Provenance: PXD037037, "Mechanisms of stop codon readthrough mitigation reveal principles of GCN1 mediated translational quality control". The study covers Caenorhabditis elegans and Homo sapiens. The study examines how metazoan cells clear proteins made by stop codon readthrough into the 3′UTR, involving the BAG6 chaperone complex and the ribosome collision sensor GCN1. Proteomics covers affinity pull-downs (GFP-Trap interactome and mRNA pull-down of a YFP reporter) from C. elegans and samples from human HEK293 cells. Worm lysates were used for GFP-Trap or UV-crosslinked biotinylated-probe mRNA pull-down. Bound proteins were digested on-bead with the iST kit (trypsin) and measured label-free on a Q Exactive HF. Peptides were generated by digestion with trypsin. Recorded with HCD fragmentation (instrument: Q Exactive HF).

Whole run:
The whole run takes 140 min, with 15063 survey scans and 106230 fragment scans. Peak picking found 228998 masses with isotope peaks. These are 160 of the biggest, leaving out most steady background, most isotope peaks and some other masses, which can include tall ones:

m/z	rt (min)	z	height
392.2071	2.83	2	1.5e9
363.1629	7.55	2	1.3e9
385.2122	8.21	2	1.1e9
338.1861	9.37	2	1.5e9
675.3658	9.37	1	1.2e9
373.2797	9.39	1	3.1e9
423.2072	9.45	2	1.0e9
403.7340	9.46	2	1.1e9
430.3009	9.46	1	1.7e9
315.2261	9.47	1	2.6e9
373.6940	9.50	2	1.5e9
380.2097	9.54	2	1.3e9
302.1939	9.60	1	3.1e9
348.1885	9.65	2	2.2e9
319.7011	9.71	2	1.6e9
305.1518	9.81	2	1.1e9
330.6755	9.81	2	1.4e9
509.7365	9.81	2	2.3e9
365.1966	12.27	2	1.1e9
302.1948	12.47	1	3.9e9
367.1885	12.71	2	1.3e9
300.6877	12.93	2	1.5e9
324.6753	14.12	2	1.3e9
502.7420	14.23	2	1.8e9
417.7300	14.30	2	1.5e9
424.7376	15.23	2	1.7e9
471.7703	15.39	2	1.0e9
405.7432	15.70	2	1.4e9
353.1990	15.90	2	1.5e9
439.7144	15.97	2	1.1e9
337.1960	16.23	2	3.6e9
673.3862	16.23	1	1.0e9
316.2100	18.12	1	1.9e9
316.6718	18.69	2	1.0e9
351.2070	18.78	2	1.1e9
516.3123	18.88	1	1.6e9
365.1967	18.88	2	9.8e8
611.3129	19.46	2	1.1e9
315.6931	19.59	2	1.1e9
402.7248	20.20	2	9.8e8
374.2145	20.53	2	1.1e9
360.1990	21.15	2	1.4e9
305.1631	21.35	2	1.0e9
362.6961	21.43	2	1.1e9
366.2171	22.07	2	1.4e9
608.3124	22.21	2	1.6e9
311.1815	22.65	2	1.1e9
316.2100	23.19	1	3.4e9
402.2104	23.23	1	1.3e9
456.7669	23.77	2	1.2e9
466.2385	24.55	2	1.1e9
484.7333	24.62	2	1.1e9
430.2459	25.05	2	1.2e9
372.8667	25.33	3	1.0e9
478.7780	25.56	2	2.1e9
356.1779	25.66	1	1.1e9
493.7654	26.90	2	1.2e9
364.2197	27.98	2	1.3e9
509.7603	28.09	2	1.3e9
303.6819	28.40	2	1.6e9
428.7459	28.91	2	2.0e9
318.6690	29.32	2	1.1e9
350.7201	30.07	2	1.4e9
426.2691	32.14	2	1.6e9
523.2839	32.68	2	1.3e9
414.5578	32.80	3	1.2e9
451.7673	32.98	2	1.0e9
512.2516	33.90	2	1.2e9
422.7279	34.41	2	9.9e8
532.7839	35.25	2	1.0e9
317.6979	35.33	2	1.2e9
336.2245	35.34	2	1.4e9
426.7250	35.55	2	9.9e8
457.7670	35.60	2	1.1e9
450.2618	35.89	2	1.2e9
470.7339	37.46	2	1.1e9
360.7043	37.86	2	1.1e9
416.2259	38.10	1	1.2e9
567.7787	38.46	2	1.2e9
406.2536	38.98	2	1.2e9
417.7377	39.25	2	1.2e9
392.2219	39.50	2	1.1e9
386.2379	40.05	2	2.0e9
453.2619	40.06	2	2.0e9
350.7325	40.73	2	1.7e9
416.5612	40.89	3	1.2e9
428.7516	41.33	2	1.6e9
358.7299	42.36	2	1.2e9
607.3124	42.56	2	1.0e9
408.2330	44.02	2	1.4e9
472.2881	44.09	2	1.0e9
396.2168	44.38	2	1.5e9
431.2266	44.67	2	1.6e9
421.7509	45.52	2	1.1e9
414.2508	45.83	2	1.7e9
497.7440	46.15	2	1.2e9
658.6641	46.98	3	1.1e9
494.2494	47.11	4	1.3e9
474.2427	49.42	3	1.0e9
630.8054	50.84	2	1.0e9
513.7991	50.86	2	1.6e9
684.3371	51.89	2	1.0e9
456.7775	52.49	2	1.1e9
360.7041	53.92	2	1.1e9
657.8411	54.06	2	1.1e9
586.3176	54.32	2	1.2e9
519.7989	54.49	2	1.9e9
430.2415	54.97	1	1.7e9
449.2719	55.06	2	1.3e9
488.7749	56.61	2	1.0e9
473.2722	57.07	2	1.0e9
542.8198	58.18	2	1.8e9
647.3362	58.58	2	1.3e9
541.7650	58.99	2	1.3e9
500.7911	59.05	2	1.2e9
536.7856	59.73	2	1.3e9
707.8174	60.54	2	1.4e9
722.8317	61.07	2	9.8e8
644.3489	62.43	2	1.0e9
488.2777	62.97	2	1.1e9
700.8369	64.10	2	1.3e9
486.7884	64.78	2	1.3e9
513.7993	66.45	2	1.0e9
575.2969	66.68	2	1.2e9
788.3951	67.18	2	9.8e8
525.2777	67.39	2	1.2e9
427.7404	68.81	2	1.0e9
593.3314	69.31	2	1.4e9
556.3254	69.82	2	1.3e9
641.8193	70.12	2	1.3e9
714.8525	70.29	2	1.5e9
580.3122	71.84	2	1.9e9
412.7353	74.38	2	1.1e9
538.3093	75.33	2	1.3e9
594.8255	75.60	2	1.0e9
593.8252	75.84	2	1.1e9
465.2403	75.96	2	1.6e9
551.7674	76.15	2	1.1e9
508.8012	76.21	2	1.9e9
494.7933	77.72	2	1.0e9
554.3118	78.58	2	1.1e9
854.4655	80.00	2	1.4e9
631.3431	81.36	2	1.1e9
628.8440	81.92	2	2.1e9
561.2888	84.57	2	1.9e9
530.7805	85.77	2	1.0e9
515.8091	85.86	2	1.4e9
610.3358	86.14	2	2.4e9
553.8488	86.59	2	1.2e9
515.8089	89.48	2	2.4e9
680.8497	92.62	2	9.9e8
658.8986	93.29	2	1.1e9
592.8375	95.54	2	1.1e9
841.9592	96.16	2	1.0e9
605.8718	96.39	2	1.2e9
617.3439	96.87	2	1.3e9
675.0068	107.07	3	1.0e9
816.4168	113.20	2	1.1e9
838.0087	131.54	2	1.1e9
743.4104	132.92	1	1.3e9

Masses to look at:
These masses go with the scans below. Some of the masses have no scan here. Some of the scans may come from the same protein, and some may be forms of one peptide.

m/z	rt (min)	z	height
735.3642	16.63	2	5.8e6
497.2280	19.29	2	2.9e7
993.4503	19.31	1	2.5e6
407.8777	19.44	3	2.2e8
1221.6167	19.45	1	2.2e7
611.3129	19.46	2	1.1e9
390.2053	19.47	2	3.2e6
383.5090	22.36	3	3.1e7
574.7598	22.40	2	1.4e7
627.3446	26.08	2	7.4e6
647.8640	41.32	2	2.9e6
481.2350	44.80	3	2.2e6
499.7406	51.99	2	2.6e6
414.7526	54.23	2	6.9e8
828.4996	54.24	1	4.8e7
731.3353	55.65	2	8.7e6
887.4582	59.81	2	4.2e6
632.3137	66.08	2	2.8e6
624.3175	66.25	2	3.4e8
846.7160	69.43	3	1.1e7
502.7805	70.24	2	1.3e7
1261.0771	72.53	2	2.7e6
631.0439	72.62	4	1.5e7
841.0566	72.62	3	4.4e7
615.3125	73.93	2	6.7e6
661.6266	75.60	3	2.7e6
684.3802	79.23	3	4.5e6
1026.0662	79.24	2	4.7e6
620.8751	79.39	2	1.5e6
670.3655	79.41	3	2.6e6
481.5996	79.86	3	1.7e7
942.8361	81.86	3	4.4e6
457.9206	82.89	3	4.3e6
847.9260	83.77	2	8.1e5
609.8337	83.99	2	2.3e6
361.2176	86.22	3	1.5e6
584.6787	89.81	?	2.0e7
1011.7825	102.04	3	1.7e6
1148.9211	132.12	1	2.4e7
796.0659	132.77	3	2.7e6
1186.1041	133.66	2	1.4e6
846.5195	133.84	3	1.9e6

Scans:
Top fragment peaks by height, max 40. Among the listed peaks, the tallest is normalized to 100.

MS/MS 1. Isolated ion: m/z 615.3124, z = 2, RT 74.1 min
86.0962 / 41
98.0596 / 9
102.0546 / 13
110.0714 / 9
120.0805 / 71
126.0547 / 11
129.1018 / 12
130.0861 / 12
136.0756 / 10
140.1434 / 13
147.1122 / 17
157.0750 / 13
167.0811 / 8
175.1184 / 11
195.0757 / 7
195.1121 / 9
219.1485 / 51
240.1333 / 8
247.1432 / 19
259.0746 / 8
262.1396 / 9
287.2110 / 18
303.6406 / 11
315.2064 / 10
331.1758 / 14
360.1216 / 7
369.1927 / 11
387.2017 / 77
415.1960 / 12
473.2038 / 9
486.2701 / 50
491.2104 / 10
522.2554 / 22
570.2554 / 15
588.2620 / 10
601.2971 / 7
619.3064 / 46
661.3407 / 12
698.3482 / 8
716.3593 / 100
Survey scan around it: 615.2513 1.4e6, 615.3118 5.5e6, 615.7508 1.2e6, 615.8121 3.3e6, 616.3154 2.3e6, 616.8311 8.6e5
Candidates:
- VFD(-18.01)GIPPPYDK, probability 85%
Source protein: Large ribosomal subunit protein uL13 (RPL13A, P40429, Homo sapiens) (or a close relative)
Fragment annotation: y6 at 716.3593, imm(F) at 120.0805, a2 at 219.1485, y5 at 619.3064, imm(L/I) at 86.0962, y4 at 522.2554, b2 at 247.1432, y1 at 147.1122, int PPPYD at 570.2554, y1-H2O at 129.1018, int FD(-18.01)GI at 415.1960, y1-NH3 at 130.0861, imm(Y) at 136.0756, y2 at 262.1396, int PPYD at 473.2038, int PP at 195.1121, y6-H2O at 698.3482, y5-H2O at 601.2971

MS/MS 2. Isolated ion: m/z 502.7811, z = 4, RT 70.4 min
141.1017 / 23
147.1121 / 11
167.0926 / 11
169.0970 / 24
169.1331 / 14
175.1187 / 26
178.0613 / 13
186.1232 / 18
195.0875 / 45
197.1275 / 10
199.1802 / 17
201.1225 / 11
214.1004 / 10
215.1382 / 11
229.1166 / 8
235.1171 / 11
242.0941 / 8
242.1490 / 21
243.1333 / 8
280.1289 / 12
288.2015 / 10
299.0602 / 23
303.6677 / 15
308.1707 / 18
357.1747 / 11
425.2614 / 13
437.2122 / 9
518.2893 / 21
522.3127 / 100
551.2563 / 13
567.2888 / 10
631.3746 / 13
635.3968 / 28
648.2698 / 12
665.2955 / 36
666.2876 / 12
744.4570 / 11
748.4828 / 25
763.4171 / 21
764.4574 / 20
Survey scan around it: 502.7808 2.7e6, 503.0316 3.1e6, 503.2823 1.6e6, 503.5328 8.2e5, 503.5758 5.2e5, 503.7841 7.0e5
Candidates:
- GHLENNPALEK(+57.02)LLPHIR, probability 70%
Source protein: Large ribosomal subunit protein uL10 (RPLP0, P05388, Homo sapiens), if the peptide is right
Fragment annotation: y4 at 522.3127, b2 at 195.0875, b6 at 665.2955, y5 at 635.3968, y1 at 175.1187, y6 at 748.4828, int PA at 169.0970, int PA-CO at 141.1017, b3 at 308.1707, b5 at 551.2563, y3 at 425.2614, b6-NH3 at 648.2698, int LE-CO at 215.1382, int LEN at 357.1747, int PH at 235.1171, a2 at 167.0926, y2 at 288.2015, b4 at 437.2122, int LE at 243.1333

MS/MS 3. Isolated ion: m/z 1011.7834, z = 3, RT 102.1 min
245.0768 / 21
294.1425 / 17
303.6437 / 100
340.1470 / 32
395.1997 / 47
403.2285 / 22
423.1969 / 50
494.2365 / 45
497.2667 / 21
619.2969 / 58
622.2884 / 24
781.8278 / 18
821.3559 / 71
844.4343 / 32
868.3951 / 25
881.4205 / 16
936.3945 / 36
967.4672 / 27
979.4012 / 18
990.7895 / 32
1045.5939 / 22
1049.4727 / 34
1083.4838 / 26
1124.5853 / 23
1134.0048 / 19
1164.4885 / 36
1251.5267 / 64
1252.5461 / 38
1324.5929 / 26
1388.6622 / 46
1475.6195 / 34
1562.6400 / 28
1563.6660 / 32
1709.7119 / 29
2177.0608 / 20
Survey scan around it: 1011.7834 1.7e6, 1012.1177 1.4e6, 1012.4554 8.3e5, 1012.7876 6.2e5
Candidates:
- DLGHAQM(+15.99)VVDELFSSHSDLDSDSELDR, probability 99%
Source protein: Nuclear pore complex protein Nup133 (NUP133, Q8WUM0, Homo sapiens)
Fragment annotation: y7 at 821.3559, y11 at 1251.5267, y5 at 619.2969, b4 at 423.1969, a4 at 395.1997, b5 at 494.2365, y10 at 1164.4885, y8 at 936.3945, y9 at 1049.4727, y13 at 1475.6195, y15 at 1709.7119, y14 at 1562.6400, b9 at 967.4672, y19²⁺ at 1083.4838, b8 at 868.3951, b6 at 622.2884, y3 at 403.2285, int DE at 245.0768, y14²⁺ at 781.8278

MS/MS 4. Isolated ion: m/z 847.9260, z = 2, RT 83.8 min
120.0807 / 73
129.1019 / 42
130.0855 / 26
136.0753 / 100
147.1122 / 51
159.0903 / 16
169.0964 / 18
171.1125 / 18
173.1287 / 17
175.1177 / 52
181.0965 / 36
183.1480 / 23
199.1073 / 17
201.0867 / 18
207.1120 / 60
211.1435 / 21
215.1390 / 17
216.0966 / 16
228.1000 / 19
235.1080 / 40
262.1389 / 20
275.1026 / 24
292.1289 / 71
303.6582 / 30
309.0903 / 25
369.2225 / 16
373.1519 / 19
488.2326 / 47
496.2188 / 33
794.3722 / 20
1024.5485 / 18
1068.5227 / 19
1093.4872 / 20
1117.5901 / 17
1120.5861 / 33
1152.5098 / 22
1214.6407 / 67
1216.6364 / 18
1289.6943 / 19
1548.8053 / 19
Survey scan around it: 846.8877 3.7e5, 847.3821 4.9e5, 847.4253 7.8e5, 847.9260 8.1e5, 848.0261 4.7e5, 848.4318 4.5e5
Candidates:
- SFSSAPPLILTC(+57.02)SADK isolated at M+1, probability 90%
Source protein: Protein AF-9 (MLLT3, P42568, Homo sapiens)
Fragment annotation: imm(F) at 120.0807, y11 at 1214.6407, a2 at 207.1120, y1 at 147.1122, y1-H2O at 129.1019, b2 at 235.1080, y1-NH3 at 130.0855, y2 at 262.1389, y7 at 794.3722, y10 at 1117.5901

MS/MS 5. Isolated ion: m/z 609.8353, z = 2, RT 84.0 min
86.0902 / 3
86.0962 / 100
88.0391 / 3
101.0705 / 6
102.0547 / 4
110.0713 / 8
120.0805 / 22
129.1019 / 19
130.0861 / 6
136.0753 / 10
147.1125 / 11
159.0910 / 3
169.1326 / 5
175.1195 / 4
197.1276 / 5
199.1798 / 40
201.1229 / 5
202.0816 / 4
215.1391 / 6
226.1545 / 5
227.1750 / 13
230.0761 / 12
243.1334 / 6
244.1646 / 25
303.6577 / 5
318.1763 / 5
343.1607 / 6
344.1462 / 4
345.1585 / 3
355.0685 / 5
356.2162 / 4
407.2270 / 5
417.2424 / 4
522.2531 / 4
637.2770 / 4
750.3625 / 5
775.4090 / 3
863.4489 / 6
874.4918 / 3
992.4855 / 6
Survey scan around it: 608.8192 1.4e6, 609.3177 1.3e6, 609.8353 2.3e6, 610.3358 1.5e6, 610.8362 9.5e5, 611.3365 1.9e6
Candidates:
- IIQ(+0.98)LLDDYPK, probability 99%
Source protein: Large ribosomal subunit protein uL10 (RPLP0, P05388, Homo sapiens) (or a close relative)
Fragment annotation: imm(L/I) at 86.0962, a2 at 199.1798, y2 at 244.1646, y1-H2O at 129.1019, b2 at 227.1750, y1 at 147.1125, imm(Y) at 136.0753, y8 at 992.4855, int IQ(+0.98) at 243.1334, int IQ(+0.98)-CO at 215.1391, y7 at 863.4489, y1-NH3 at 130.0861, y2-H2O at 226.1545, y3 at 407.2270, y6 at 750.3625, b3 at 356.2162, y4 at 522.2531, int LDD at 344.1462, y5 at 637.2770, imm(D) at 88.0391

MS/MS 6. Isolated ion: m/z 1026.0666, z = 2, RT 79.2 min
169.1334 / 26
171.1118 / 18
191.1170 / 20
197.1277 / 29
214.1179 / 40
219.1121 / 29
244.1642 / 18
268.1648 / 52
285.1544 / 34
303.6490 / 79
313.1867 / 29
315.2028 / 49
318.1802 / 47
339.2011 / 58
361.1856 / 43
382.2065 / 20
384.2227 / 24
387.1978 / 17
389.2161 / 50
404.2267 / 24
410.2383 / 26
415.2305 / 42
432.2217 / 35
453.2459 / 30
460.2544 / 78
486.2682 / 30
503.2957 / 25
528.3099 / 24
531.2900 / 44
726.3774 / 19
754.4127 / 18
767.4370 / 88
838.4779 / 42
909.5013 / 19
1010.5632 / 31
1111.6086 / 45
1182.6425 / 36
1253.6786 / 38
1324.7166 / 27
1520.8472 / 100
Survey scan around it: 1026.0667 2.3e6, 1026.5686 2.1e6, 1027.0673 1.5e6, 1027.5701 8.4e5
Candidates:
- AFVAAAPVAAATTAAPAAAAAPAK, probability 99%
Source protein: Large ribosomal subunit protein uL10 (RPLP0, P05388, Homo sapiens)
Fragment annotation: y18 at 1520.8472, y9 at 767.4370, b5 at 460.2544, int AAPV at 339.2011, int APV at 268.1648, b4 at 389.2161, y3 at 315.2028, b3 at 318.1802, y13 at 1111.6086, b6 at 531.2900, y10 at 838.4779, int AAA at 214.1179, y15 at 1253.6786, y14 at 1182.6425, int AAAA at 285.1544, y12 at 1010.5632, int PAAAAA at 453.2459, int VAAA at 313.1867, b2 at 219.1121, int PV at 197.1277, y16 at 1324.7166, int PV-CO at 169.1334, int PVAAA at 410.2383, a6 at 503.2957, y6 at 528.3099, int PAAAA at 382.2065, a2 at 191.1170, y11 at 909.5013, int VA at 171.1118

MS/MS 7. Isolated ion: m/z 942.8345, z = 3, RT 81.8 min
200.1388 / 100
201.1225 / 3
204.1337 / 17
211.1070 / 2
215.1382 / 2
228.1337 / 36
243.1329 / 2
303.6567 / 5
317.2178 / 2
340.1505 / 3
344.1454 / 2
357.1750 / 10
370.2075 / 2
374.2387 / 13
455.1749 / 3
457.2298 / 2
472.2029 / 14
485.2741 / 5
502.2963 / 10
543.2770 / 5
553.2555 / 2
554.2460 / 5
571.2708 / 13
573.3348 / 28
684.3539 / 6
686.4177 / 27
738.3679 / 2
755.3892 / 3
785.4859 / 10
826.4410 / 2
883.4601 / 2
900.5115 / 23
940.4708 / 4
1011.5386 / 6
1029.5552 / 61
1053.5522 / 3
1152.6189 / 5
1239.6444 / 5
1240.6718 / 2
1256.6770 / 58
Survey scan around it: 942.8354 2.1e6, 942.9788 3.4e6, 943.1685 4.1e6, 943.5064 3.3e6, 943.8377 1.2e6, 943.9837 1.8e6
Candidates:
- QDEVLQARAQELQKVQELQQQSAR isolated at M+3, probability 30%
- QKIFTIHTSGM(+15.99)TIQKAVTYENVLGK isolated at M+3, probability 10%
Source protein: Myosin-14 (MYH14, Q7Z406, Homo sapiens), if the peptide is right
Fragment annotation for the first candidate: b4 at 472.2029, b9 at 1011.5386, b8 at 940.4708, b13²⁺ at 755.3892, b4-NH3 at 455.1749

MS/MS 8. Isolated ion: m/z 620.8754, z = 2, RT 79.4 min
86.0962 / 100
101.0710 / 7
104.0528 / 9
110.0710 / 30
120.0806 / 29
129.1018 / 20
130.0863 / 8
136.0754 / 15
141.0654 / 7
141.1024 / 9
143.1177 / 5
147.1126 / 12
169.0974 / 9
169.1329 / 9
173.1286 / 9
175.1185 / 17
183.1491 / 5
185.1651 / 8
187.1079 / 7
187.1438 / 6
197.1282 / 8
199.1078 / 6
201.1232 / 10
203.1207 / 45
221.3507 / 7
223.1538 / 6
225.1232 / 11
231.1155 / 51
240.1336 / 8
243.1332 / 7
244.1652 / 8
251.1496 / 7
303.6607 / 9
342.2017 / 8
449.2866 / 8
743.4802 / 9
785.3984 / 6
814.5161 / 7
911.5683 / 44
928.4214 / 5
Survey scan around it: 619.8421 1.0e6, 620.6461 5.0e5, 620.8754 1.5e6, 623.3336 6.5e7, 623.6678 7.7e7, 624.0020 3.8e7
Candidates:
- MVVPAALK(+58.01)VVR, probability 70%
Source protein: Large ribosomal subunit protein uL13 (RPL13A, P40429, Homo sapiens) (or a close relative), if the peptide is right
Fragment annotation: imm(L/I) at 86.0962, b2 at 231.1155, a2 at 203.1207, y8 at 911.5683, y1 at 175.1185, imm(M) at 104.0528, int PA at 169.0974, int PA-CO at 141.1024, int VP-CO at 169.1329, y6 at 743.4802, int VP at 197.1282, int PAA at 240.1336, y7 at 814.5161

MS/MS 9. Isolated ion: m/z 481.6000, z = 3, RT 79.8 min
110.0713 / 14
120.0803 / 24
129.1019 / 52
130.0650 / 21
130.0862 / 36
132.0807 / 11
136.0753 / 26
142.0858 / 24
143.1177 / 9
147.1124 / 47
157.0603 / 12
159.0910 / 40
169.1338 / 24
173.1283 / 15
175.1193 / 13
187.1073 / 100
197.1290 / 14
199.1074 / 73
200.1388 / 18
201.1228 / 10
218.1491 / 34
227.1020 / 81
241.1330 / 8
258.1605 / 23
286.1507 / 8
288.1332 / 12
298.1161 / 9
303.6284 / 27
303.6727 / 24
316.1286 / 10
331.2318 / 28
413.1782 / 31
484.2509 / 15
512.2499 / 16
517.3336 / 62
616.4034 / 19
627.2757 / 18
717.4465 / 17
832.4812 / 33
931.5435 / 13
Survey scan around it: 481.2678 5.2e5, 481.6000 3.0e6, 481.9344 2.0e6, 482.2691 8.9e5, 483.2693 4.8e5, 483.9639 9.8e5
Candidates:
- VPEWVDTVK(+58.01)LAK, probability 75%
Source protein: Small ribosomal subunit protein eS19 (RPS19, P39019, Homo sapiens), if the peptide is right
Fragment annotation: y4 at 517.3336, y1-H2O at 129.1019, y1 at 147.1124, imm(W) at 159.0910, y1-NH3 at 130.0862, y2 at 218.1491, y7 at 832.4812, int PEW at 413.1782, y3 at 331.2318, a2 at 169.1338, y5 at 616.4034, y2-H2O at 200.1388, int PEWVD at 627.2757, y6 at 717.4465, b4 at 512.2499, a4 at 484.2509, b2 at 197.1290, y8 at 931.5435, y2-NH3 at 201.1228

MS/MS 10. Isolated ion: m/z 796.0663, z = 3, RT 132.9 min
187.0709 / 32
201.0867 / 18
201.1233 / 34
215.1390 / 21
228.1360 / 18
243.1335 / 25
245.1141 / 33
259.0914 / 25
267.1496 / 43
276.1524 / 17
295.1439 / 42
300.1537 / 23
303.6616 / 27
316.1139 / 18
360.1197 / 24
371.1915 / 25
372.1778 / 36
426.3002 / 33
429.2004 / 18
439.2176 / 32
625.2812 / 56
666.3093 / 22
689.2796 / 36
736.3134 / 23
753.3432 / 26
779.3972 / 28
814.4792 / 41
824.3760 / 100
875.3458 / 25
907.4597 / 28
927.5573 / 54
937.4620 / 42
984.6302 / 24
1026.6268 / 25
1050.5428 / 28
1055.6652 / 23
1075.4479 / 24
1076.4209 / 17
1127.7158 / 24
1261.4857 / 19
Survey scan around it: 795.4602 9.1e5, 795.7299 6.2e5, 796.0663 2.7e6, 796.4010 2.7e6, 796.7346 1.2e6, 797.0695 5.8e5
Candidates:
- DAPM(+15.99)DSIEWAEVVINVNNILK, probability 90%
Source protein: Nuclear pore complex protein Nup133 (NUP133, Q8WUM0, Homo sapiens)
Fragment annotation: y8 at 927.5573, y7 at 814.4792, b2 at 187.0709, b8 at 875.3458, y9 at 1026.6268, b11 at 1261.4857
Likely co-fragmented peptide: FFLEEIQLGEELLAQGEYEK, 3+, precursor 795.73. Ions: y2 at 276.1524, b2 at 295.1439, y3 at 439.2176, y5 at 625.2812, b5 at 666.3093, y6 at 753.3432, b6 at 779.3972, y7 at 824.3760, y8 at 937.4620, y9 at 1050.5428

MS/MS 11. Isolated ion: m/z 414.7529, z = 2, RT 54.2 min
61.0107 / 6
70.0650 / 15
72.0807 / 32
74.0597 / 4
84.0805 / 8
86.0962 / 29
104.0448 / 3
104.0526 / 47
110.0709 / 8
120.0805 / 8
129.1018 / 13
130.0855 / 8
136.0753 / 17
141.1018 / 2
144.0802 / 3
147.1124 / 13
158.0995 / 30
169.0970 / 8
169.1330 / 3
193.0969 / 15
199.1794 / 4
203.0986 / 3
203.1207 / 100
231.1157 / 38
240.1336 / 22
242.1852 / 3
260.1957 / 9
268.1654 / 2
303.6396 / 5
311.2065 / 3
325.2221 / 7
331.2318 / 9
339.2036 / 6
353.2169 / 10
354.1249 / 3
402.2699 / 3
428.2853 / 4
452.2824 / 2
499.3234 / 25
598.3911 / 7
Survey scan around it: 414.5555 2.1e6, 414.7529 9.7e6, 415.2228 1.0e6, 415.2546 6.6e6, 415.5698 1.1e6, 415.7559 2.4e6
Candidates:
- MVVPAALK, probability 99%
Source protein: Large ribosomal subunit protein uL13 (RPL13A, P40429, Homo sapiens) (or a close relative)
Fragment annotation: a2 at 203.1207, imm(M) at 104.0526, b2 at 231.1157, imm(V) at 72.0807, imm(L/I) at 86.0962, y5 at 499.3234, int PAA at 240.1336, imm(P) at 70.0650, y1 at 147.1124, y1-H2O at 129.1018, int PAAL at 353.2169, y2 at 260.1957, y3 at 331.2318, int PA at 169.0970, imm(K-NH3) at 84.0805, y1-NH3 at 130.0855, y6 at 598.3911, int VPAA at 339.2036, y4 at 402.2699, y2-H2O at 242.1852, int PA-CO at 141.1018, int VPA at 268.1654

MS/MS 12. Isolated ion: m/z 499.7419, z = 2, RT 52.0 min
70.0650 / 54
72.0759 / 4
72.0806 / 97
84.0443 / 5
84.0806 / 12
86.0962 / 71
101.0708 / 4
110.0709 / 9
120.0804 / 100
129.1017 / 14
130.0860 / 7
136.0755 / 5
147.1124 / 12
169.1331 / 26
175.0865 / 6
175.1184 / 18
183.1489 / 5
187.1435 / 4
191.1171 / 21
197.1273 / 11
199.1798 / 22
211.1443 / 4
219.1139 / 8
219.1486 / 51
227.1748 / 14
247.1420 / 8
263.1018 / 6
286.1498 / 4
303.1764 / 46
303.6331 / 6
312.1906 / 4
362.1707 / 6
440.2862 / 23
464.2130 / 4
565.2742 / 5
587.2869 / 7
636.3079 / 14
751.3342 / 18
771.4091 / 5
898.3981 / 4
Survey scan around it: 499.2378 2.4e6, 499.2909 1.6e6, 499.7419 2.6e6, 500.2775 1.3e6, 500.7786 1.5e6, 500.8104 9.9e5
Candidates:
- VFDAFDQR isolated at M+1, probability 90%
Fragment annotation: imm(F) at 120.0804, imm(V) at 72.0806, a2 at 219.1486, y2 at 303.1764, int AF-CO at 191.1171, y6 at 751.3342, y1 at 175.1184, y5 at 636.3079, b2 at 247.1420, int AF at 219.1139, int FD at 263.1018, b3 at 362.1707, imm(Q-NH3) at 84.0443, y4 at 565.2742, y2-NH3 at 286.1498, imm(Q) at 101.0708, y7 at 898.3981

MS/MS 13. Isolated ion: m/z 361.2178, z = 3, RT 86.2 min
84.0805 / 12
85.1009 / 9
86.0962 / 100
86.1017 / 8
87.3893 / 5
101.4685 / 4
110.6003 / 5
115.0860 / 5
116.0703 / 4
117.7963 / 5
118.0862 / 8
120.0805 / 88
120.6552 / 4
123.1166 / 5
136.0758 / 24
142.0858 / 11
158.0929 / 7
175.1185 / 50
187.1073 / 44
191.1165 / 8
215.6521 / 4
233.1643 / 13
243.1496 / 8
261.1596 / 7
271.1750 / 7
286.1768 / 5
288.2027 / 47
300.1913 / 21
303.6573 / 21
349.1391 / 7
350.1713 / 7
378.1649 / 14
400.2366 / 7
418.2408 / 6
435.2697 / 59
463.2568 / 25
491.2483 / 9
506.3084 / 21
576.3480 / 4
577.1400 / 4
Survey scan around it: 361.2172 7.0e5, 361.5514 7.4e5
Candidates:
- LK(+58.01)YLAFLR, probability 75%
Source protein: Large ribosomal subunit protein uL13 (RPL13A, P40429, Homo sapiens), if the peptide is right
Fragment annotation: imm(L/I) at 86.0962, imm(F) at 120.0805, y3 at 435.2697, y1 at 175.1185, y2 at 288.2027, b3 at 463.2568, imm(Y) at 136.0758, y4 at 506.3084, b2 at 300.1913, int FL-CO at 233.1643, b2-NH3²⁺ at 142.0858, y2-NH3 at 271.1750, y1-NH3 at 158.0929, int FL at 261.1596, int K(+58.01)Y at 350.1713, y3-NH3 at 418.2408

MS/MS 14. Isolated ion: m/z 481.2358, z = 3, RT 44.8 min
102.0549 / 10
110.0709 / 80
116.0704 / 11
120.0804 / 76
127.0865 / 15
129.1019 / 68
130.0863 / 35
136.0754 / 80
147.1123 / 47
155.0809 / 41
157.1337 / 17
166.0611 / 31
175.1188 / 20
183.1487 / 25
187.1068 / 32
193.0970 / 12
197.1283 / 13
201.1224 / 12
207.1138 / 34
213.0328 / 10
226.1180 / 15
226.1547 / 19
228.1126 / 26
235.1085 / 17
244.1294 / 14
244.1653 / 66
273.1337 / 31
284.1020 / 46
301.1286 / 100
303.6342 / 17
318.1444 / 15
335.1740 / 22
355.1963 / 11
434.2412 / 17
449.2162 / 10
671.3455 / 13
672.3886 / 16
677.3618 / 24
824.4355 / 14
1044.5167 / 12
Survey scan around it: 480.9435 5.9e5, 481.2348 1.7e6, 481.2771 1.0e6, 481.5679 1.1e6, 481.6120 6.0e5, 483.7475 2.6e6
Candidates:
- YHPGYFGK(+58.01)VGMK, probability 75%
Source protein: Large ribosomal subunit protein uL15 (RPL27A, P46776, Homo sapiens), if the peptide is right
Fragment annotation: b2 at 301.1286, imm(Y) at 136.0754, imm(H) at 110.0709, imm(F) at 120.0804, y1-H2O at 129.1019, y1 at 147.1123, int PG at 155.0809, y1-NH3 at 130.0863, a2 at 273.1337, y6 at 677.3618, y3 at 335.1740, y4 at 434.2412, y3-NH3 at 318.1444, int PG-CO at 127.0865, y7 at 824.4355, int GK(+58.01) at 244.1294, y9 at 1044.5167

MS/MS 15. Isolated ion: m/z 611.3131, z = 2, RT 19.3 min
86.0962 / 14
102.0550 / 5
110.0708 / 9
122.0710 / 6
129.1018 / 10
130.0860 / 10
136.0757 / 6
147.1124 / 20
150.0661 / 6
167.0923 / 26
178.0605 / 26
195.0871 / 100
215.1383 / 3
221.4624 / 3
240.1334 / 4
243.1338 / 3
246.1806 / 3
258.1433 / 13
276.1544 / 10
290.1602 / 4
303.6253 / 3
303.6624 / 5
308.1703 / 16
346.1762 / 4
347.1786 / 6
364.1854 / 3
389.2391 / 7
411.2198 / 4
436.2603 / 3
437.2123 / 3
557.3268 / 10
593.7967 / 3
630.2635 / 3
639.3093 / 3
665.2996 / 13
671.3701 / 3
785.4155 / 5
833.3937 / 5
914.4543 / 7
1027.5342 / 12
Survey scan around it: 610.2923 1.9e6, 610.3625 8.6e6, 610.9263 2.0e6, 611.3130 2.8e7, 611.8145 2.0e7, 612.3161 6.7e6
Candidates:
- GHLENNPALEK, probability 99%
Source protein: Large ribosomal subunit protein uL10 (RPLP0, P05388, Homo sapiens) (or a close relative)
Fragment annotation: b2 at 195.0871, a2 at 167.0923, y1 at 147.1124, b3 at 308.1703, imm(L/I) at 86.0962, b6 at 665.2996, y2-H2O at 258.1433, y9 at 1027.5342, y5 at 557.3268, y1-H2O at 129.1018, y1-NH3 at 130.0860, y2 at 276.1544, imm(H) at 110.0708, y8 at 914.4543, y3 at 389.2391, imm(E) at 102.0550, b8 at 833.3937, y7 at 785.4155, b3-H2O at 290.1602, int PALE at 411.2198, int LE at 243.1338, b4 at 437.2123, int LE-CO at 215.1383, y6 at 671.3701

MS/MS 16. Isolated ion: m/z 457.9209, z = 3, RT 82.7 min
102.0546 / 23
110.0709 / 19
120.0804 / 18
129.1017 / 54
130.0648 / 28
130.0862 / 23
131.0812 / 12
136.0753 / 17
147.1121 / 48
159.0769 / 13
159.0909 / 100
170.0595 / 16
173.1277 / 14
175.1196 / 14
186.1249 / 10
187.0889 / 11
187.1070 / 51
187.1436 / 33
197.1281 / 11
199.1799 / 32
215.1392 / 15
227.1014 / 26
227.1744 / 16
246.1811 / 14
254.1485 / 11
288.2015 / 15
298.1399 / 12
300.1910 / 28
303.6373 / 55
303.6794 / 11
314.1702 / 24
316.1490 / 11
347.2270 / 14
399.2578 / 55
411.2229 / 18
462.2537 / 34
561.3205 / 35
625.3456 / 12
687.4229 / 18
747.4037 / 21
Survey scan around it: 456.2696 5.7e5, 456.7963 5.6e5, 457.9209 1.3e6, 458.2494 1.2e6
Candidates:
- LK(+58.01)VPEWVDTVK, probability 75%
Source protein: Small ribosomal subunit protein eS19 (RPS19, P39019, Homo sapiens), if the peptide is right
Fragment annotation: imm(W) at 159.0909, b3 at 399.2578, y1-H2O at 129.1017, y1 at 147.1121, y5 at 561.3205, y4 at 462.2537, b2 at 300.1910, imm(E) at 102.0546, y1-NH3 at 130.0862, y6 at 747.4037, y2 at 246.1811, y3 at 347.2270, int VDT-H2O at 298.1399, b5 at 625.3456, int VDT at 316.1490

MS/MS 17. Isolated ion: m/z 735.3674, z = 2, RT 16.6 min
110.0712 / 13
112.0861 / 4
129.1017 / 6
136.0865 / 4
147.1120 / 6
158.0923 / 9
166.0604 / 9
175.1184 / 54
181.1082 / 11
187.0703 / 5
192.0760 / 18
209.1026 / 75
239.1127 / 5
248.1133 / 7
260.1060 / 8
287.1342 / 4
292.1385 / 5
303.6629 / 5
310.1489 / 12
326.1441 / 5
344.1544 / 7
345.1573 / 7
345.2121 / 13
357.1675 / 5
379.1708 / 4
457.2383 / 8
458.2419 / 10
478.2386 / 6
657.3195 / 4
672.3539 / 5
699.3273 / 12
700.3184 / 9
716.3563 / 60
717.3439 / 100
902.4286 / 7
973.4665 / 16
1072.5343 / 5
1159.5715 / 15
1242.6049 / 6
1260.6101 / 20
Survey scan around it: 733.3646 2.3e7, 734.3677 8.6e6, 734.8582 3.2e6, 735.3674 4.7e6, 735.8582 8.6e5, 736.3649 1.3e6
Candidates: unidentified

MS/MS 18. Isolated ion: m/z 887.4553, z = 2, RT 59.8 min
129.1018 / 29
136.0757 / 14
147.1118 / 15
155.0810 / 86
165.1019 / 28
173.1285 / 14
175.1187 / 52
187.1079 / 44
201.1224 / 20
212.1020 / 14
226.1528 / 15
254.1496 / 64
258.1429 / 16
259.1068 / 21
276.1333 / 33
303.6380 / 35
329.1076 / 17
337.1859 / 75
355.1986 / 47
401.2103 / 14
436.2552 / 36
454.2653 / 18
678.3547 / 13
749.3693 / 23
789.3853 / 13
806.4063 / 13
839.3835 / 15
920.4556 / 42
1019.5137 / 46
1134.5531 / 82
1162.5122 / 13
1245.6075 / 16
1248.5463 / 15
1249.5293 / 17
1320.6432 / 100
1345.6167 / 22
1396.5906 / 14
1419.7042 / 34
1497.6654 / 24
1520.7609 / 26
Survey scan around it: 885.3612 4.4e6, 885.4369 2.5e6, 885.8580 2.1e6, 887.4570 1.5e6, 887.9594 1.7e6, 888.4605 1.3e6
Candidates:
- PGVTVK(+58.01)DVNQQEFVR, probability 75%
Source protein: Small ribosomal subunit protein eS19 (RPS19, P39019, Homo sapiens), if the peptide is right
Fragment annotation: y10 at 1320.6432, b2 at 155.0810, y9 at 1134.5531, b4-H2O at 337.1859, b3 at 254.1496, y1 at 175.1187, b4 at 355.1986, y8 at 1019.5137, y7 at 920.4556, b5-H2O at 436.2552, y11 at 1419.7042, y12 at 1520.7609, int VT at 201.1224, b5 at 454.2653, int GVT at 258.1429, a3 at 226.1528, int VT-CO at 173.1285, y6 at 806.4063, y6-NH3 at 789.3853, y5 at 678.3547

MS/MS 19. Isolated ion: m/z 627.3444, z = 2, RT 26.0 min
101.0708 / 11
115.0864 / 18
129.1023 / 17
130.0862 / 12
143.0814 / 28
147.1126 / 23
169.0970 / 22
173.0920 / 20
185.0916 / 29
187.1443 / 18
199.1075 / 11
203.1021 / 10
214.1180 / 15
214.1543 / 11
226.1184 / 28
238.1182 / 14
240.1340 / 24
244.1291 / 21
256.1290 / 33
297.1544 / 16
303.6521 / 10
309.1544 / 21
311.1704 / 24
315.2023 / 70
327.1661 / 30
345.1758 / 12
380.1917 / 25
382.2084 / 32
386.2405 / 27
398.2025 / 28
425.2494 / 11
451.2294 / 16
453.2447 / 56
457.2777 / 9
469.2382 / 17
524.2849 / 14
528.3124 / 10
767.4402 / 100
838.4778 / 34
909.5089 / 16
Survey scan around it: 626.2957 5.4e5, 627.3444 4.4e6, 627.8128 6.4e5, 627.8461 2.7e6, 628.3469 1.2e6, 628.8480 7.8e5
Relative to scan 6, the neutral mass is about 797.44 Da lighter. The peaks in common include scan 6's y3, y6, y9, y10 and y11.
Candidates:
- AATTAAPAAAAAPAK, probability 99%
Source protein: Large ribosomal subunit protein uL10 (RPLP0, P05388, Homo sapiens)
Fragment annotation: y9 at 767.4402, y3 at 315.2023, int PAAAAA at 453.2447, y10 at 838.4778, int PAAAA at 382.2084, b4-H2O at 327.1661, int TT-H2O at 185.0916, b2 at 143.0814, b3-H2O at 226.1184, b5-H2O at 398.2025, y4 at 386.2405, int AAP at 240.1340, int AAPA at 311.1704, y1 at 147.1126, int AP at 169.0970, b3 at 244.1291, int AT at 173.0920, a2 at 115.0864, y1-H2O at 129.1023, b6-H2O at 469.2382, y11 at 909.5089, int AAA at 214.1180, b4 at 345.1758, y1-NH3 at 130.0862, y6 at 528.3124, int TT at 203.1021, y5 at 457.2777

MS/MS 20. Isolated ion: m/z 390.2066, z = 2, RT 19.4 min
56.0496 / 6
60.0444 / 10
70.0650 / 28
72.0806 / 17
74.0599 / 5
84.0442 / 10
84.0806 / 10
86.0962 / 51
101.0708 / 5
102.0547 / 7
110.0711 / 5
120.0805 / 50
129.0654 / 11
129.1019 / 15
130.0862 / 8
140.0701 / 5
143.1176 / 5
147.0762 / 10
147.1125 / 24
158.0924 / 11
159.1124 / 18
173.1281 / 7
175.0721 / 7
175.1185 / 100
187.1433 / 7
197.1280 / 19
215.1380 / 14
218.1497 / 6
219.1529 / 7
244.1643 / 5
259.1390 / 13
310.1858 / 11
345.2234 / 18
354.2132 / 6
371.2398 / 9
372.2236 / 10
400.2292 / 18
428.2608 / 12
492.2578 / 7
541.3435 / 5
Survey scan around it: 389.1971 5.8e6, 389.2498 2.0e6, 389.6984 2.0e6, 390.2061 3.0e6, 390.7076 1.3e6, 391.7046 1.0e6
Candidates:
- SSLM(+15.99)VAR, probability 98%
Source protein: A-kinase anchor protein 8-like (AKAP8L, Q9ULX6, Homo sapiens)
Fragment annotation: y1 at 175.1185, imm(L/I) at 86.0962, y3 at 345.2234, imm(V) at 72.0806, y4-CH4SO at 428.2608, y1-NH3 at 158.0924, a1 at 60.0444, a2 at 147.0762, y4 at 492.2578, b2 at 175.0721, y5-CH4SO at 541.3435

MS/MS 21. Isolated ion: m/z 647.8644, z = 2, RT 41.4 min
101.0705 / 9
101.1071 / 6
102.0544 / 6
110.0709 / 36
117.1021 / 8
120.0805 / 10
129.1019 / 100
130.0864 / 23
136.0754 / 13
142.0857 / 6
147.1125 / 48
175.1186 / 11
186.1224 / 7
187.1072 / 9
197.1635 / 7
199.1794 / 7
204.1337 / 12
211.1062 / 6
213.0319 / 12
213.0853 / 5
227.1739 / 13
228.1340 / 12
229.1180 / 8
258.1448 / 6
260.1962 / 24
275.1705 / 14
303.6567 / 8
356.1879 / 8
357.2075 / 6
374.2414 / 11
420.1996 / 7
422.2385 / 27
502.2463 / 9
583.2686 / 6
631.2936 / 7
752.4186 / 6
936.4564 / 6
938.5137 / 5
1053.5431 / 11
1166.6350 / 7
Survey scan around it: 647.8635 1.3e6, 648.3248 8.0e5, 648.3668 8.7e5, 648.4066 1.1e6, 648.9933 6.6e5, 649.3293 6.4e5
Candidates:
- KIDK(+58.01)YTEVLK, probability 75%
Source protein: Large ribosomal subunit protein uL13 (RPL13A, P40429, Homo sapiens), if the peptide is right
Fragment annotation: y1-H2O at 129.1019, y1 at 147.1125, y2 at 260.1962, y1-NH3 at 130.0864, imm(Y) at 136.0754, y8 at 1053.5431, y9 at 1166.6350, a1 at 101.1071, y6 at 752.4186, imm(E) at 102.0544, b3 at 357.2075, b7 at 936.4564, y7 at 938.5137

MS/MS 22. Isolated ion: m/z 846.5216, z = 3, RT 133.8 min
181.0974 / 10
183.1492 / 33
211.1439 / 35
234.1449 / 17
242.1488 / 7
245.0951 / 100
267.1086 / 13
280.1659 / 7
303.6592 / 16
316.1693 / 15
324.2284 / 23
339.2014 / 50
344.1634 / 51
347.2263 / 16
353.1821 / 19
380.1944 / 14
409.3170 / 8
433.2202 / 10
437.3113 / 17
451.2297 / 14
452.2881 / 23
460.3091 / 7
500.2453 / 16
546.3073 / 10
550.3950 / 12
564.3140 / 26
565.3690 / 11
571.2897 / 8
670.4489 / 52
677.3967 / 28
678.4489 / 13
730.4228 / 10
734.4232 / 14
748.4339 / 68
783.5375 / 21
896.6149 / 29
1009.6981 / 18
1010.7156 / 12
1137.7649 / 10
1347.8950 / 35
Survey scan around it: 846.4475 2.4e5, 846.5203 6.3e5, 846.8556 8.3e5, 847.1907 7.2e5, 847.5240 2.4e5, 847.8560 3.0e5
Candidates:
- EHLALLAVPM(+15.99)VPLQIILPLIISK, probability 99%
Source protein: Acetyl-coenzyme A transporter 1 (SLC33A1, O00400, Homo sapiens)
Fragment annotation: int PM(+15.99) at 245.0951, b7 at 748.4339, y6 at 670.4489, int VPM(+15.99) at 344.1634, b6²⁺ at 339.2014, int PL at 211.1439, y12 at 1347.8950, int PL-CO at 183.1492, y8 at 896.6149, b6 at 677.3967, b5 at 564.3140, int ILP at 324.2284, int PLQI at 452.2881, y7 at 783.5375, y9 at 1009.6981, int IILP at 437.3113, y2 at 234.1449, y3 at 347.2263, b3 at 380.1944, b4 at 451.2297, b2 at 267.1086, int PLQIIL at 678.4489, int PLQII at 565.3690, b4-H2O at 433.2202, b7-H2O at 730.4228, y10 at 1137.7649, y4 at 460.3091, int LQ at 242.1488

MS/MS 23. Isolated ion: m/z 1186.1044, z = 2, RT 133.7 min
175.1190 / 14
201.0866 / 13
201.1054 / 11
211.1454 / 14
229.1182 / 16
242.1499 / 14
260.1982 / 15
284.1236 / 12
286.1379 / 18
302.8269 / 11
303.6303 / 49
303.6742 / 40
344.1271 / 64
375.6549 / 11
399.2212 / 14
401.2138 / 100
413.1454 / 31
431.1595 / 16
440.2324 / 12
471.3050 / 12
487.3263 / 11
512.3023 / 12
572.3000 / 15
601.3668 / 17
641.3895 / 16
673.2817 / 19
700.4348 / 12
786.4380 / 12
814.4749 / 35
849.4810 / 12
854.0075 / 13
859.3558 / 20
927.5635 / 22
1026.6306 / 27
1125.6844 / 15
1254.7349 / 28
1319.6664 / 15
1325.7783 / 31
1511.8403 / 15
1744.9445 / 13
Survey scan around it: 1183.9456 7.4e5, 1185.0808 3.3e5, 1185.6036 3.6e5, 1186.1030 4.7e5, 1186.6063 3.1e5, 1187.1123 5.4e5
Candidates:
- DAPMDSIEWAEVVINVNNILK isolated at M+1, probability 99%
Source protein: Nuclear pore complex protein Nup133 (NUP133, Q8WUM0, Homo sapiens)
Fragment annotation: int PMD at 344.1271, y7 at 814.4749, y12 at 1325.7783, y11 at 1254.7349, y9 at 1026.6306, y8 at 927.5635, b8 at 859.3558, int PMDSIE at 673.2817, y5 at 601.3668, int PMDS at 431.1595, y2 at 260.1982, y10 at 1125.6844, y13 at 1511.8403, int AEVV at 399.2212, y6 at 700.4348, b3 at 284.1236, y4 at 487.3263

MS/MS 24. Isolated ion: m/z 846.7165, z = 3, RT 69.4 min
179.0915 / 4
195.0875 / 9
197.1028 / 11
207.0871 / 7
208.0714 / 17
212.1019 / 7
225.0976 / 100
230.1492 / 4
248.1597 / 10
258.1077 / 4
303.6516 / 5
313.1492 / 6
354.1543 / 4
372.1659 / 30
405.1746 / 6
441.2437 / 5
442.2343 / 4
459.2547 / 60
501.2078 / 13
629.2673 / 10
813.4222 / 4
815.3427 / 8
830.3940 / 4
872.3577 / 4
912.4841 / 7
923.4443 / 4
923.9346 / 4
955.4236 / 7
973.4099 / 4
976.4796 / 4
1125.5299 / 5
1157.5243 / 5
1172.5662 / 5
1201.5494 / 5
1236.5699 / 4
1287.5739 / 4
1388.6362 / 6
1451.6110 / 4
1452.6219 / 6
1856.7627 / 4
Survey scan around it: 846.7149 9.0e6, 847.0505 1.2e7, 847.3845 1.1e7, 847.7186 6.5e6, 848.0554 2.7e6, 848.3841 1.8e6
Candidates: not identified

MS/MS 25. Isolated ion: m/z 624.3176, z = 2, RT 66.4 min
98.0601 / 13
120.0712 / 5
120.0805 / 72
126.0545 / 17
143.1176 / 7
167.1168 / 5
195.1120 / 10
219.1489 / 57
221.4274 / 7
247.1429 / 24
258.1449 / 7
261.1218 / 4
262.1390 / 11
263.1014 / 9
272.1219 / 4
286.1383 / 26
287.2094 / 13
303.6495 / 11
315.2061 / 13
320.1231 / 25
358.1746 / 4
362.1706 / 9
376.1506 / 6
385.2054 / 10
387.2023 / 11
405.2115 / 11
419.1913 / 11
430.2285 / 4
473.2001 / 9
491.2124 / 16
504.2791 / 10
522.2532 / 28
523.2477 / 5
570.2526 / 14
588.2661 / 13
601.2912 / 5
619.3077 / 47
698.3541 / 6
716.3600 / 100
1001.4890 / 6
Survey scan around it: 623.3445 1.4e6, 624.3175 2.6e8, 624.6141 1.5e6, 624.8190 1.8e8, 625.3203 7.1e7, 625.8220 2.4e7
Relative to scan 1, this peptide measures about 18.01 Da heavier. Shared peaks include that scan's b2, y2, y4, y5 and y6.
Candidates:
- VFDGIPPPYDK, probability 99%
Source protein: Large ribosomal subunit protein uL13 (RPL13A, P40429, Homo sapiens) (or a close relative)
Fragment annotation: y6 at 716.3600, imm(F) at 120.0805, a2 at 219.1489, y5 at 619.3077, y4 at 522.2532, int DGI at 286.1383, int FDG at 320.1231, b2 at 247.1429, int PPPYD at 570.2526, b4 at 419.1913, y2 at 262.1390, int PP at 195.1120, int PPYD at 473.2001, b3 at 362.1706, int FD at 263.1014, int PYD at 376.1506, y6-H2O at 698.3541, y9 at 1001.4890, int PP-CO at 167.1168, y5-H2O at 601.2912, int PY at 261.1218, int PPY at 358.1746

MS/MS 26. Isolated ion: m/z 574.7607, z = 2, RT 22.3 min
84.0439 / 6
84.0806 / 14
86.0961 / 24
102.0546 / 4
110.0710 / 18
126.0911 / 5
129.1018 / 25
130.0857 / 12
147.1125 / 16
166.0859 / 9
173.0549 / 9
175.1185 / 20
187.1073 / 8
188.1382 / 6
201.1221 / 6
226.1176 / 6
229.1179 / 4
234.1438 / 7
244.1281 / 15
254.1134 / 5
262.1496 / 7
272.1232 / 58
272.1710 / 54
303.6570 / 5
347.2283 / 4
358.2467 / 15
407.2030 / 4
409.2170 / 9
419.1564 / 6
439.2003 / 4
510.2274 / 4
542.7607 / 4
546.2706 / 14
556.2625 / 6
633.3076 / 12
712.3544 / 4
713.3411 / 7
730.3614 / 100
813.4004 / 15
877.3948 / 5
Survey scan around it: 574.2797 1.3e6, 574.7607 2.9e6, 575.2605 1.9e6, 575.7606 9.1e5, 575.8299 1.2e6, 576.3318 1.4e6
Candidates:
- N(+0.98)GVM(+15.99)PSHFSR, probability 98%
Source protein: Small ribosomal subunit protein eS19 (RPS19, P39019, Homo sapiens)
Fragment annotation: y6 at 730.3614, b3 at 272.1232, y1 at 175.1185, imm(H) at 110.0710, a3 at 244.1281, y7-CH4SO at 813.4004, y4 at 546.2706, y5 at 633.3076, b2 at 173.0549, y3 at 409.2170, y2 at 262.1496, b4 at 419.1564, b3-H2O at 254.1134, y7 at 877.3948, y6-H2O at 712.3544, prec-CH4SO²⁺ at 542.7607, y7-CH4SO²⁺ at 407.2030, y7²⁺ at 439.2003

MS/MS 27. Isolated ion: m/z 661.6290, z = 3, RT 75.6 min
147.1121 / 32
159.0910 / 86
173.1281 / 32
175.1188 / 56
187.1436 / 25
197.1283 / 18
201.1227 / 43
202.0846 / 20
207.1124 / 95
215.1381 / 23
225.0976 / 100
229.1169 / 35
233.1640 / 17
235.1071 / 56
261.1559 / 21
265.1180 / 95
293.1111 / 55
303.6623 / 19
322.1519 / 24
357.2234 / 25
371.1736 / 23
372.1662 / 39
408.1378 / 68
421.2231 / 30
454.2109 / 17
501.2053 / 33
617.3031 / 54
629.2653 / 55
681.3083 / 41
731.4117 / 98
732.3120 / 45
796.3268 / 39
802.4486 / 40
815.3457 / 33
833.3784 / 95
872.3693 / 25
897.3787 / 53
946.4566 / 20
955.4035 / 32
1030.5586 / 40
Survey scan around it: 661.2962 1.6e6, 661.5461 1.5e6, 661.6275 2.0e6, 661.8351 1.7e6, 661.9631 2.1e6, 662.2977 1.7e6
Candidates: none found

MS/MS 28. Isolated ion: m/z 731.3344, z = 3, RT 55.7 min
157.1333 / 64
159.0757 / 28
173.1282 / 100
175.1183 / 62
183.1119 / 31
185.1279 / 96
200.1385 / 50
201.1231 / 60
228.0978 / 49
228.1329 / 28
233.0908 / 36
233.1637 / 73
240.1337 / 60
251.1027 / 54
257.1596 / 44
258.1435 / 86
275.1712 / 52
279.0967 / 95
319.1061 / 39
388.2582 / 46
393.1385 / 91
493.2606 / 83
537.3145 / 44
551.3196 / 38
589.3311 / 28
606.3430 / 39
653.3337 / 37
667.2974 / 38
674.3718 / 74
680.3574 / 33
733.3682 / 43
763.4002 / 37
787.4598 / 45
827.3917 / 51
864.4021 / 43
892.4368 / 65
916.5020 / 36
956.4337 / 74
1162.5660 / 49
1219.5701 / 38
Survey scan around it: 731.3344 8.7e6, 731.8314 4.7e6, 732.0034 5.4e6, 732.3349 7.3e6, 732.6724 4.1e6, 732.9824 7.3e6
Candidates:
- SSN(+0.98)RERYDNLEM(+15.99)EYLQK, probability 40%
- SSNRERYDN(+0.98)LEM(+15.99)EYLQK, probability 35%
- SSNRERYDNLEM(+15.99)EYLQK isolated at M+1, probability 5%
Source protein: Nuclear pore complex protein Nup133 (NUP133, Q8WUM0, Homo sapiens), if the peptide is right
Fragment annotation for the first candidate: y2-NH3 at 258.1435, y7 at 956.4337, y7-CH4SO at 892.4368, y2 at 275.1712, y6 at 827.3917, y3 at 388.2582, y2-H2O at 257.1596, y4 at 551.3196, y6-CH4SO at 763.4002, y5 at 680.3574

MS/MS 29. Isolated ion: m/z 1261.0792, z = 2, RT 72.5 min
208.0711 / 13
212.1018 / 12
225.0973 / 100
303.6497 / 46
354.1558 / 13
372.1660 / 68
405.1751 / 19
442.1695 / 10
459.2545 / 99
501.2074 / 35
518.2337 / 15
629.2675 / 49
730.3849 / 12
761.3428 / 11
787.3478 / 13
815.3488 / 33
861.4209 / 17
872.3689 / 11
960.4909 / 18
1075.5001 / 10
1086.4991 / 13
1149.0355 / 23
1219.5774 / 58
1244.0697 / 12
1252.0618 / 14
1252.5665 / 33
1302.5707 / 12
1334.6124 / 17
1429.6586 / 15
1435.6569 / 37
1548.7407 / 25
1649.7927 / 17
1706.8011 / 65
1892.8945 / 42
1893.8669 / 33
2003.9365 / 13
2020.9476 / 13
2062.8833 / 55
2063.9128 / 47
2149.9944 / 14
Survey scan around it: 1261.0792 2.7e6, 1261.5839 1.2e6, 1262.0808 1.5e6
Candidates:
- SHFEQWGTLTDC(+57.02)VVMRDPNTK, probability 99%
Source protein: Heterogeneous nuclear ribonucleoprotein A1 (HNRNPA1, P09651, Homo sapiens) (or a close relative)
Fragment annotation: b2 at 225.0973, y4 at 459.2545, b3 at 372.1660, y15 at 1706.8011, y10 at 1219.5774, b17 at 2062.8833, b5 at 629.2675, y16 at 1892.8945, y12 at 1435.6569, b4 at 501.2074, prec-NH3²⁺ at 1252.5665, b6 at 815.3488, y13 at 1548.7407, y19²⁺ at 1149.0355, int FEQ at 405.1751, y8 at 960.4909, y14 at 1649.7927, y11 at 1334.6124, y7 at 861.4209, y18 at 2149.9944, prec-H2O²⁺ at 1252.0618, b9 at 1086.4991, y17 at 2020.9476, a6 at 787.3478, b3-H2O at 354.1558, y17-NH3 at 2003.9365, y6 at 730.3849, int PN at 212.1018, b11 at 1302.5707, b7 at 872.3689, y18²⁺ at 1075.5001

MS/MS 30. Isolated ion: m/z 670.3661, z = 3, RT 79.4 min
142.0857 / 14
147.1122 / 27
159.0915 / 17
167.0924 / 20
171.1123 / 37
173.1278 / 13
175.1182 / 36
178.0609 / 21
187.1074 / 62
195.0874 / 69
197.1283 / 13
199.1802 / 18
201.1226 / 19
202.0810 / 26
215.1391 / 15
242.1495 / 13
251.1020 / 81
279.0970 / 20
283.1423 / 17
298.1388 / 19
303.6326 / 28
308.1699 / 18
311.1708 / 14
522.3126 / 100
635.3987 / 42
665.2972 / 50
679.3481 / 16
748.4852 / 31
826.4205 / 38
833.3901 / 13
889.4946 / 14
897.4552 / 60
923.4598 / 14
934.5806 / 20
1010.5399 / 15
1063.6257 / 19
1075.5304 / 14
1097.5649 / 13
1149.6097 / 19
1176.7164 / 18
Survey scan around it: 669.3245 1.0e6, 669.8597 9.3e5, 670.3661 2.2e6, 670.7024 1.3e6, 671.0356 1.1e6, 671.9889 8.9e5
Compared with scan 15, this peptide measures about 787.46 Da heavier. The peaks in common include that scan's b2, b3, b6 and b8. Moved by the same mass: that scan's y1 to 934.5806 (y7 here), y2 to 1063.6257 (y8 here), y3 to 1176.7164 (y9 here).
Candidates:
- GHLENNPALEK(+58.01)LLPHIR, probability 75%
Source protein: Large ribosomal subunit protein uL10 (RPLP0, P05388, Homo sapiens), if the peptide is right
Fragment annotation: y4 at 522.3126, b2 at 195.0874, b6 at 665.2972, y5 at 635.3987, y1 at 175.1182, y6 at 748.4852, y7 at 934.5806, a2 at 167.0924, y8 at 1063.6257, b3 at 308.1699, y9 at 1176.7164, int NPA at 283.1423, b12-NH3²⁺ at 679.3481, b10 at 1075.5304, b8 at 833.3901

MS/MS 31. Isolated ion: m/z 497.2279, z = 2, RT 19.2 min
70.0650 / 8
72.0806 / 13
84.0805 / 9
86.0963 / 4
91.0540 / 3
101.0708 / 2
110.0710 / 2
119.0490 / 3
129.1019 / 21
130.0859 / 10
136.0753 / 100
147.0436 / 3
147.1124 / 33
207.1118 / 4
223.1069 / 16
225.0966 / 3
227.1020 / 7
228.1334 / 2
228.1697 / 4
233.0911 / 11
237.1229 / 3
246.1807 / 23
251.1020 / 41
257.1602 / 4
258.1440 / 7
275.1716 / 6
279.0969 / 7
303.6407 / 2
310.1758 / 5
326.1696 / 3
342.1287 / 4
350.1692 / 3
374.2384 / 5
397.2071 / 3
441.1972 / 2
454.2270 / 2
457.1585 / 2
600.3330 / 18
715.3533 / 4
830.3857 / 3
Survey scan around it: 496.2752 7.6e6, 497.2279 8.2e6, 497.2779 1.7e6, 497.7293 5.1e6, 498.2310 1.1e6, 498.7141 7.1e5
Candidates:
- YDDPEVQK, probability 99%
Source protein: Stress-70 protein, mitochondrial (HSPA9, P38646, Homo sapiens)
Fragment annotation: imm(Y) at 136.0753, a2 at 251.1020, y1 at 147.1124, y1-H2O at 129.1019, y5 at 600.3330, imm(V) at 72.0806, y1-NH3 at 130.0859, imm(K-NH3) at 84.0805, imm(P) at 70.0650, y2-NH3 at 258.1440, b2 at 279.0969, int PE at 227.1020, y2 at 275.1716, y3 at 374.2384, int DPE at 342.1287, y2-H2O at 257.1602, y6 at 715.3533, y7 at 830.3857, int PEV at 326.1696, int DDPE at 457.1585, int PEVQ at 454.2270, int VQ at 228.1334, imm(Q) at 101.0708, int DPEV at 441.1972

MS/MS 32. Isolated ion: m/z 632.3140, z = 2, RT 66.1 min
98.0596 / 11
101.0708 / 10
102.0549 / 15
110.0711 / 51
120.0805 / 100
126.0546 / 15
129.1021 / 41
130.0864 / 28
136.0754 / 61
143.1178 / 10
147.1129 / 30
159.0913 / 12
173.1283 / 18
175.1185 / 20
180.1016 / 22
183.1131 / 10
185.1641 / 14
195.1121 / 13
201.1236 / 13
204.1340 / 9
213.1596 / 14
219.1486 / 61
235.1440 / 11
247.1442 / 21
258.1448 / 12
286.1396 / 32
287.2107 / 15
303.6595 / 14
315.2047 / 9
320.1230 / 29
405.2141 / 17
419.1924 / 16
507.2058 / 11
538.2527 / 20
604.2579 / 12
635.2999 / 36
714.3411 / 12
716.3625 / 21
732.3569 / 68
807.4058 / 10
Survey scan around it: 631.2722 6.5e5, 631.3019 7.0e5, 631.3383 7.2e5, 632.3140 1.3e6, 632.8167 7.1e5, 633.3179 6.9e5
Compared with scan 25, this peptide measures about 15.99 Da heavier. Recurring here: scan 25's b2 and b4. Moved by the same mass: that scan's y4 to 538.2527, y5 to 635.2999, y6 to 732.3569.
Candidates:
- VFDGIPPP(+15.99)YDK, probability 65%
Source protein: Large ribosomal subunit protein uL13 (RPL13A, P40429, Homo sapiens) (or a close relative), if the peptide is right
Fragment annotation: imm(F) at 120.0805, y6 at 732.3569, imm(Y) at 136.0754, a2 at 219.1486, y1-H2O at 129.1021, y5 at 635.2999, int DGI at 286.1396, y1 at 147.1129, int FDG at 320.1230, y1-NH3 at 130.0864, b2 at 247.1442, y4 at 538.2527, b4 at 419.1924, int PP at 195.1121, y6-H2O at 714.3411

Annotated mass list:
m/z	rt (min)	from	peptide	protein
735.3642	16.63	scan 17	unlabelled	-
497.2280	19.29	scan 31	YDDPEVQK	HSPA9
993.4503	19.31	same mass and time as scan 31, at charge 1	YDDPEVQK	HSPA9
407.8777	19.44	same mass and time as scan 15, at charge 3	GHLENNPALEK	RPLP0 (or a close relative)
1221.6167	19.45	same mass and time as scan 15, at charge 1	GHLENNPALEK	RPLP0 (or a close relative)
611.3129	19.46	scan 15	GHLENNPALEK	RPLP0 (or a close relative)
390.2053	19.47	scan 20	SSLM(+15.99)VAR	AKAP8L
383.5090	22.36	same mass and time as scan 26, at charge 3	N(+0.98)GVM(+15.99)PSHFSR	RPS19
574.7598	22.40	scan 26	N(+0.98)GVM(+15.99)PSHFSR	RPS19
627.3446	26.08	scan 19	AATTAAPAAAAAPAK	RPLP0
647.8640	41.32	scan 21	KIDK(+58.01)YTEVLK (uncertain)	RPL13A, if the peptide is right
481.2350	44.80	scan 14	YHPGYFGK(+58.01)VGMK (uncertain)	RPL27A, if the peptide is right
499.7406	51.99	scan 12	VFDAFDQR isolated at M+1	-
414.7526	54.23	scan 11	MVVPAALK	RPL13A (or a close relative)
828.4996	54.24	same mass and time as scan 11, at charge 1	MVVPAALK	RPL13A (or a close relative)
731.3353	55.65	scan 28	SSN(+0.98)RERYDNLEM(+15.99)EYLQK (only a guess)	NUP133, if the peptide is right
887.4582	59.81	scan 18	PGVTVK(+58.01)DVNQQEFVR (uncertain)	RPS19, if the peptide is right
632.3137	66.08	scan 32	VFDGIPPP(+15.99)YDK (uncertain)	RPL13A (or a close relative), if the peptide is right
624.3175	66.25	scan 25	VFDGIPPPYDK	RPL13A (or a close relative)
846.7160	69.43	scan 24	unlabelled	-
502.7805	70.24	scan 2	GHLENNPALEK(+57.02)LLPHIR (uncertain)	RPLP0, if the peptide is right
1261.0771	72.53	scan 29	SHFEQWGTLTDC(+57.02)VVMRDPNTK	HNRNPA1 (or a close relative)
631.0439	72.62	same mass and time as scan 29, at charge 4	SHFEQWGTLTDC(+57.02)VVMRDPNTK	HNRNPA1 (or a close relative)
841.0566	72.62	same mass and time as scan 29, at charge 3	SHFEQWGTLTDC(+57.02)VVMRDPNTK	HNRNPA1 (or a close relative)
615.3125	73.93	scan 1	VFD(-18.01)GIPPPYDK	RPL13A (or a close relative)
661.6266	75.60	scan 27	unlabelled	-
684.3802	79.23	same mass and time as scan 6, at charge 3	AFVAAAPVAAATTAAPAAAAAPAK	RPLP0
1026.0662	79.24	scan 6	AFVAAAPVAAATTAAPAAAAAPAK	RPLP0
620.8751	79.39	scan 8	MVVPAALK(+58.01)VVR (uncertain)	RPL13A (or a close relative), if the peptide is right
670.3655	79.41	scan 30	GHLENNPALEK(+58.01)LLPHIR (uncertain)	RPLP0, if the peptide is right
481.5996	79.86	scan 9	VPEWVDTVK(+58.01)LAK (uncertain)	RPS19, if the peptide is right
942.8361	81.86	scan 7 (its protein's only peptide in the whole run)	QDEVLQARAQELQKVQELQQQSAR isolated at M+3 (only a guess)	MYH14, if the peptide is right (rests on one peptide)
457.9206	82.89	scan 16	LK(+58.01)VPEWVDTVK (uncertain)	RPS19, if the peptide is right
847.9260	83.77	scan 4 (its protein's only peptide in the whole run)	SFSSAPPLILTC(+57.02)SADK isolated at M+1	MLLT3 (rests on one peptide)
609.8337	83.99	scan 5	IIQ(+0.98)LLDDYPK	RPLP0 (or a close relative)
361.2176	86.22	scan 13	LK(+58.01)YLAFLR (uncertain)	RPL13A, if the peptide is right
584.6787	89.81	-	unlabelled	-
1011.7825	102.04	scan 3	DLGHAQM(+15.99)VVDELFSSHSDLDSDSELDR	NUP133
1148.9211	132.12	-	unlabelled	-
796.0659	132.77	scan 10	DAPM(+15.99)DSIEWAEVVINVNNILK	NUP133
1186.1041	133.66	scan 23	DAPMDSIEWAEVVINVNNILK isolated at M+1	NUP133
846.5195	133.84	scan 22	EHLALLAVPM(+15.99)VPLQIILPLIISK	SLC33A1

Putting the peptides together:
- Scans 1, 11 and 25: 2 peptides of Large ribosomal subunit protein uL13 (RPL13A, P40429, Homo sapiens). These scans cover residues 104-114 and 118-125 of its 203 residues. Each could also come from a close relative. Scans 8, 13, 21 and 32 may belong here too.
- Scans 3, 10 and 23: 2 peptides of Nuclear pore complex protein Nup133 (NUP133, Q8WUM0, Homo sapiens). These scans cover residues 533-559 and 713-733 of its 1156 residues. Scan 28 may belong here too.
- Scans 5, 6, 15 and 19: 4 peptides of Large ribosomal subunit protein uL10 (RPLP0, P05388, Homo sapiens). These scans cover residues 17-26, 67-77 and 274-297 of its 317 residues. 2 of the peptides could also come from a close relative. Scans 2 and 30 may belong here too.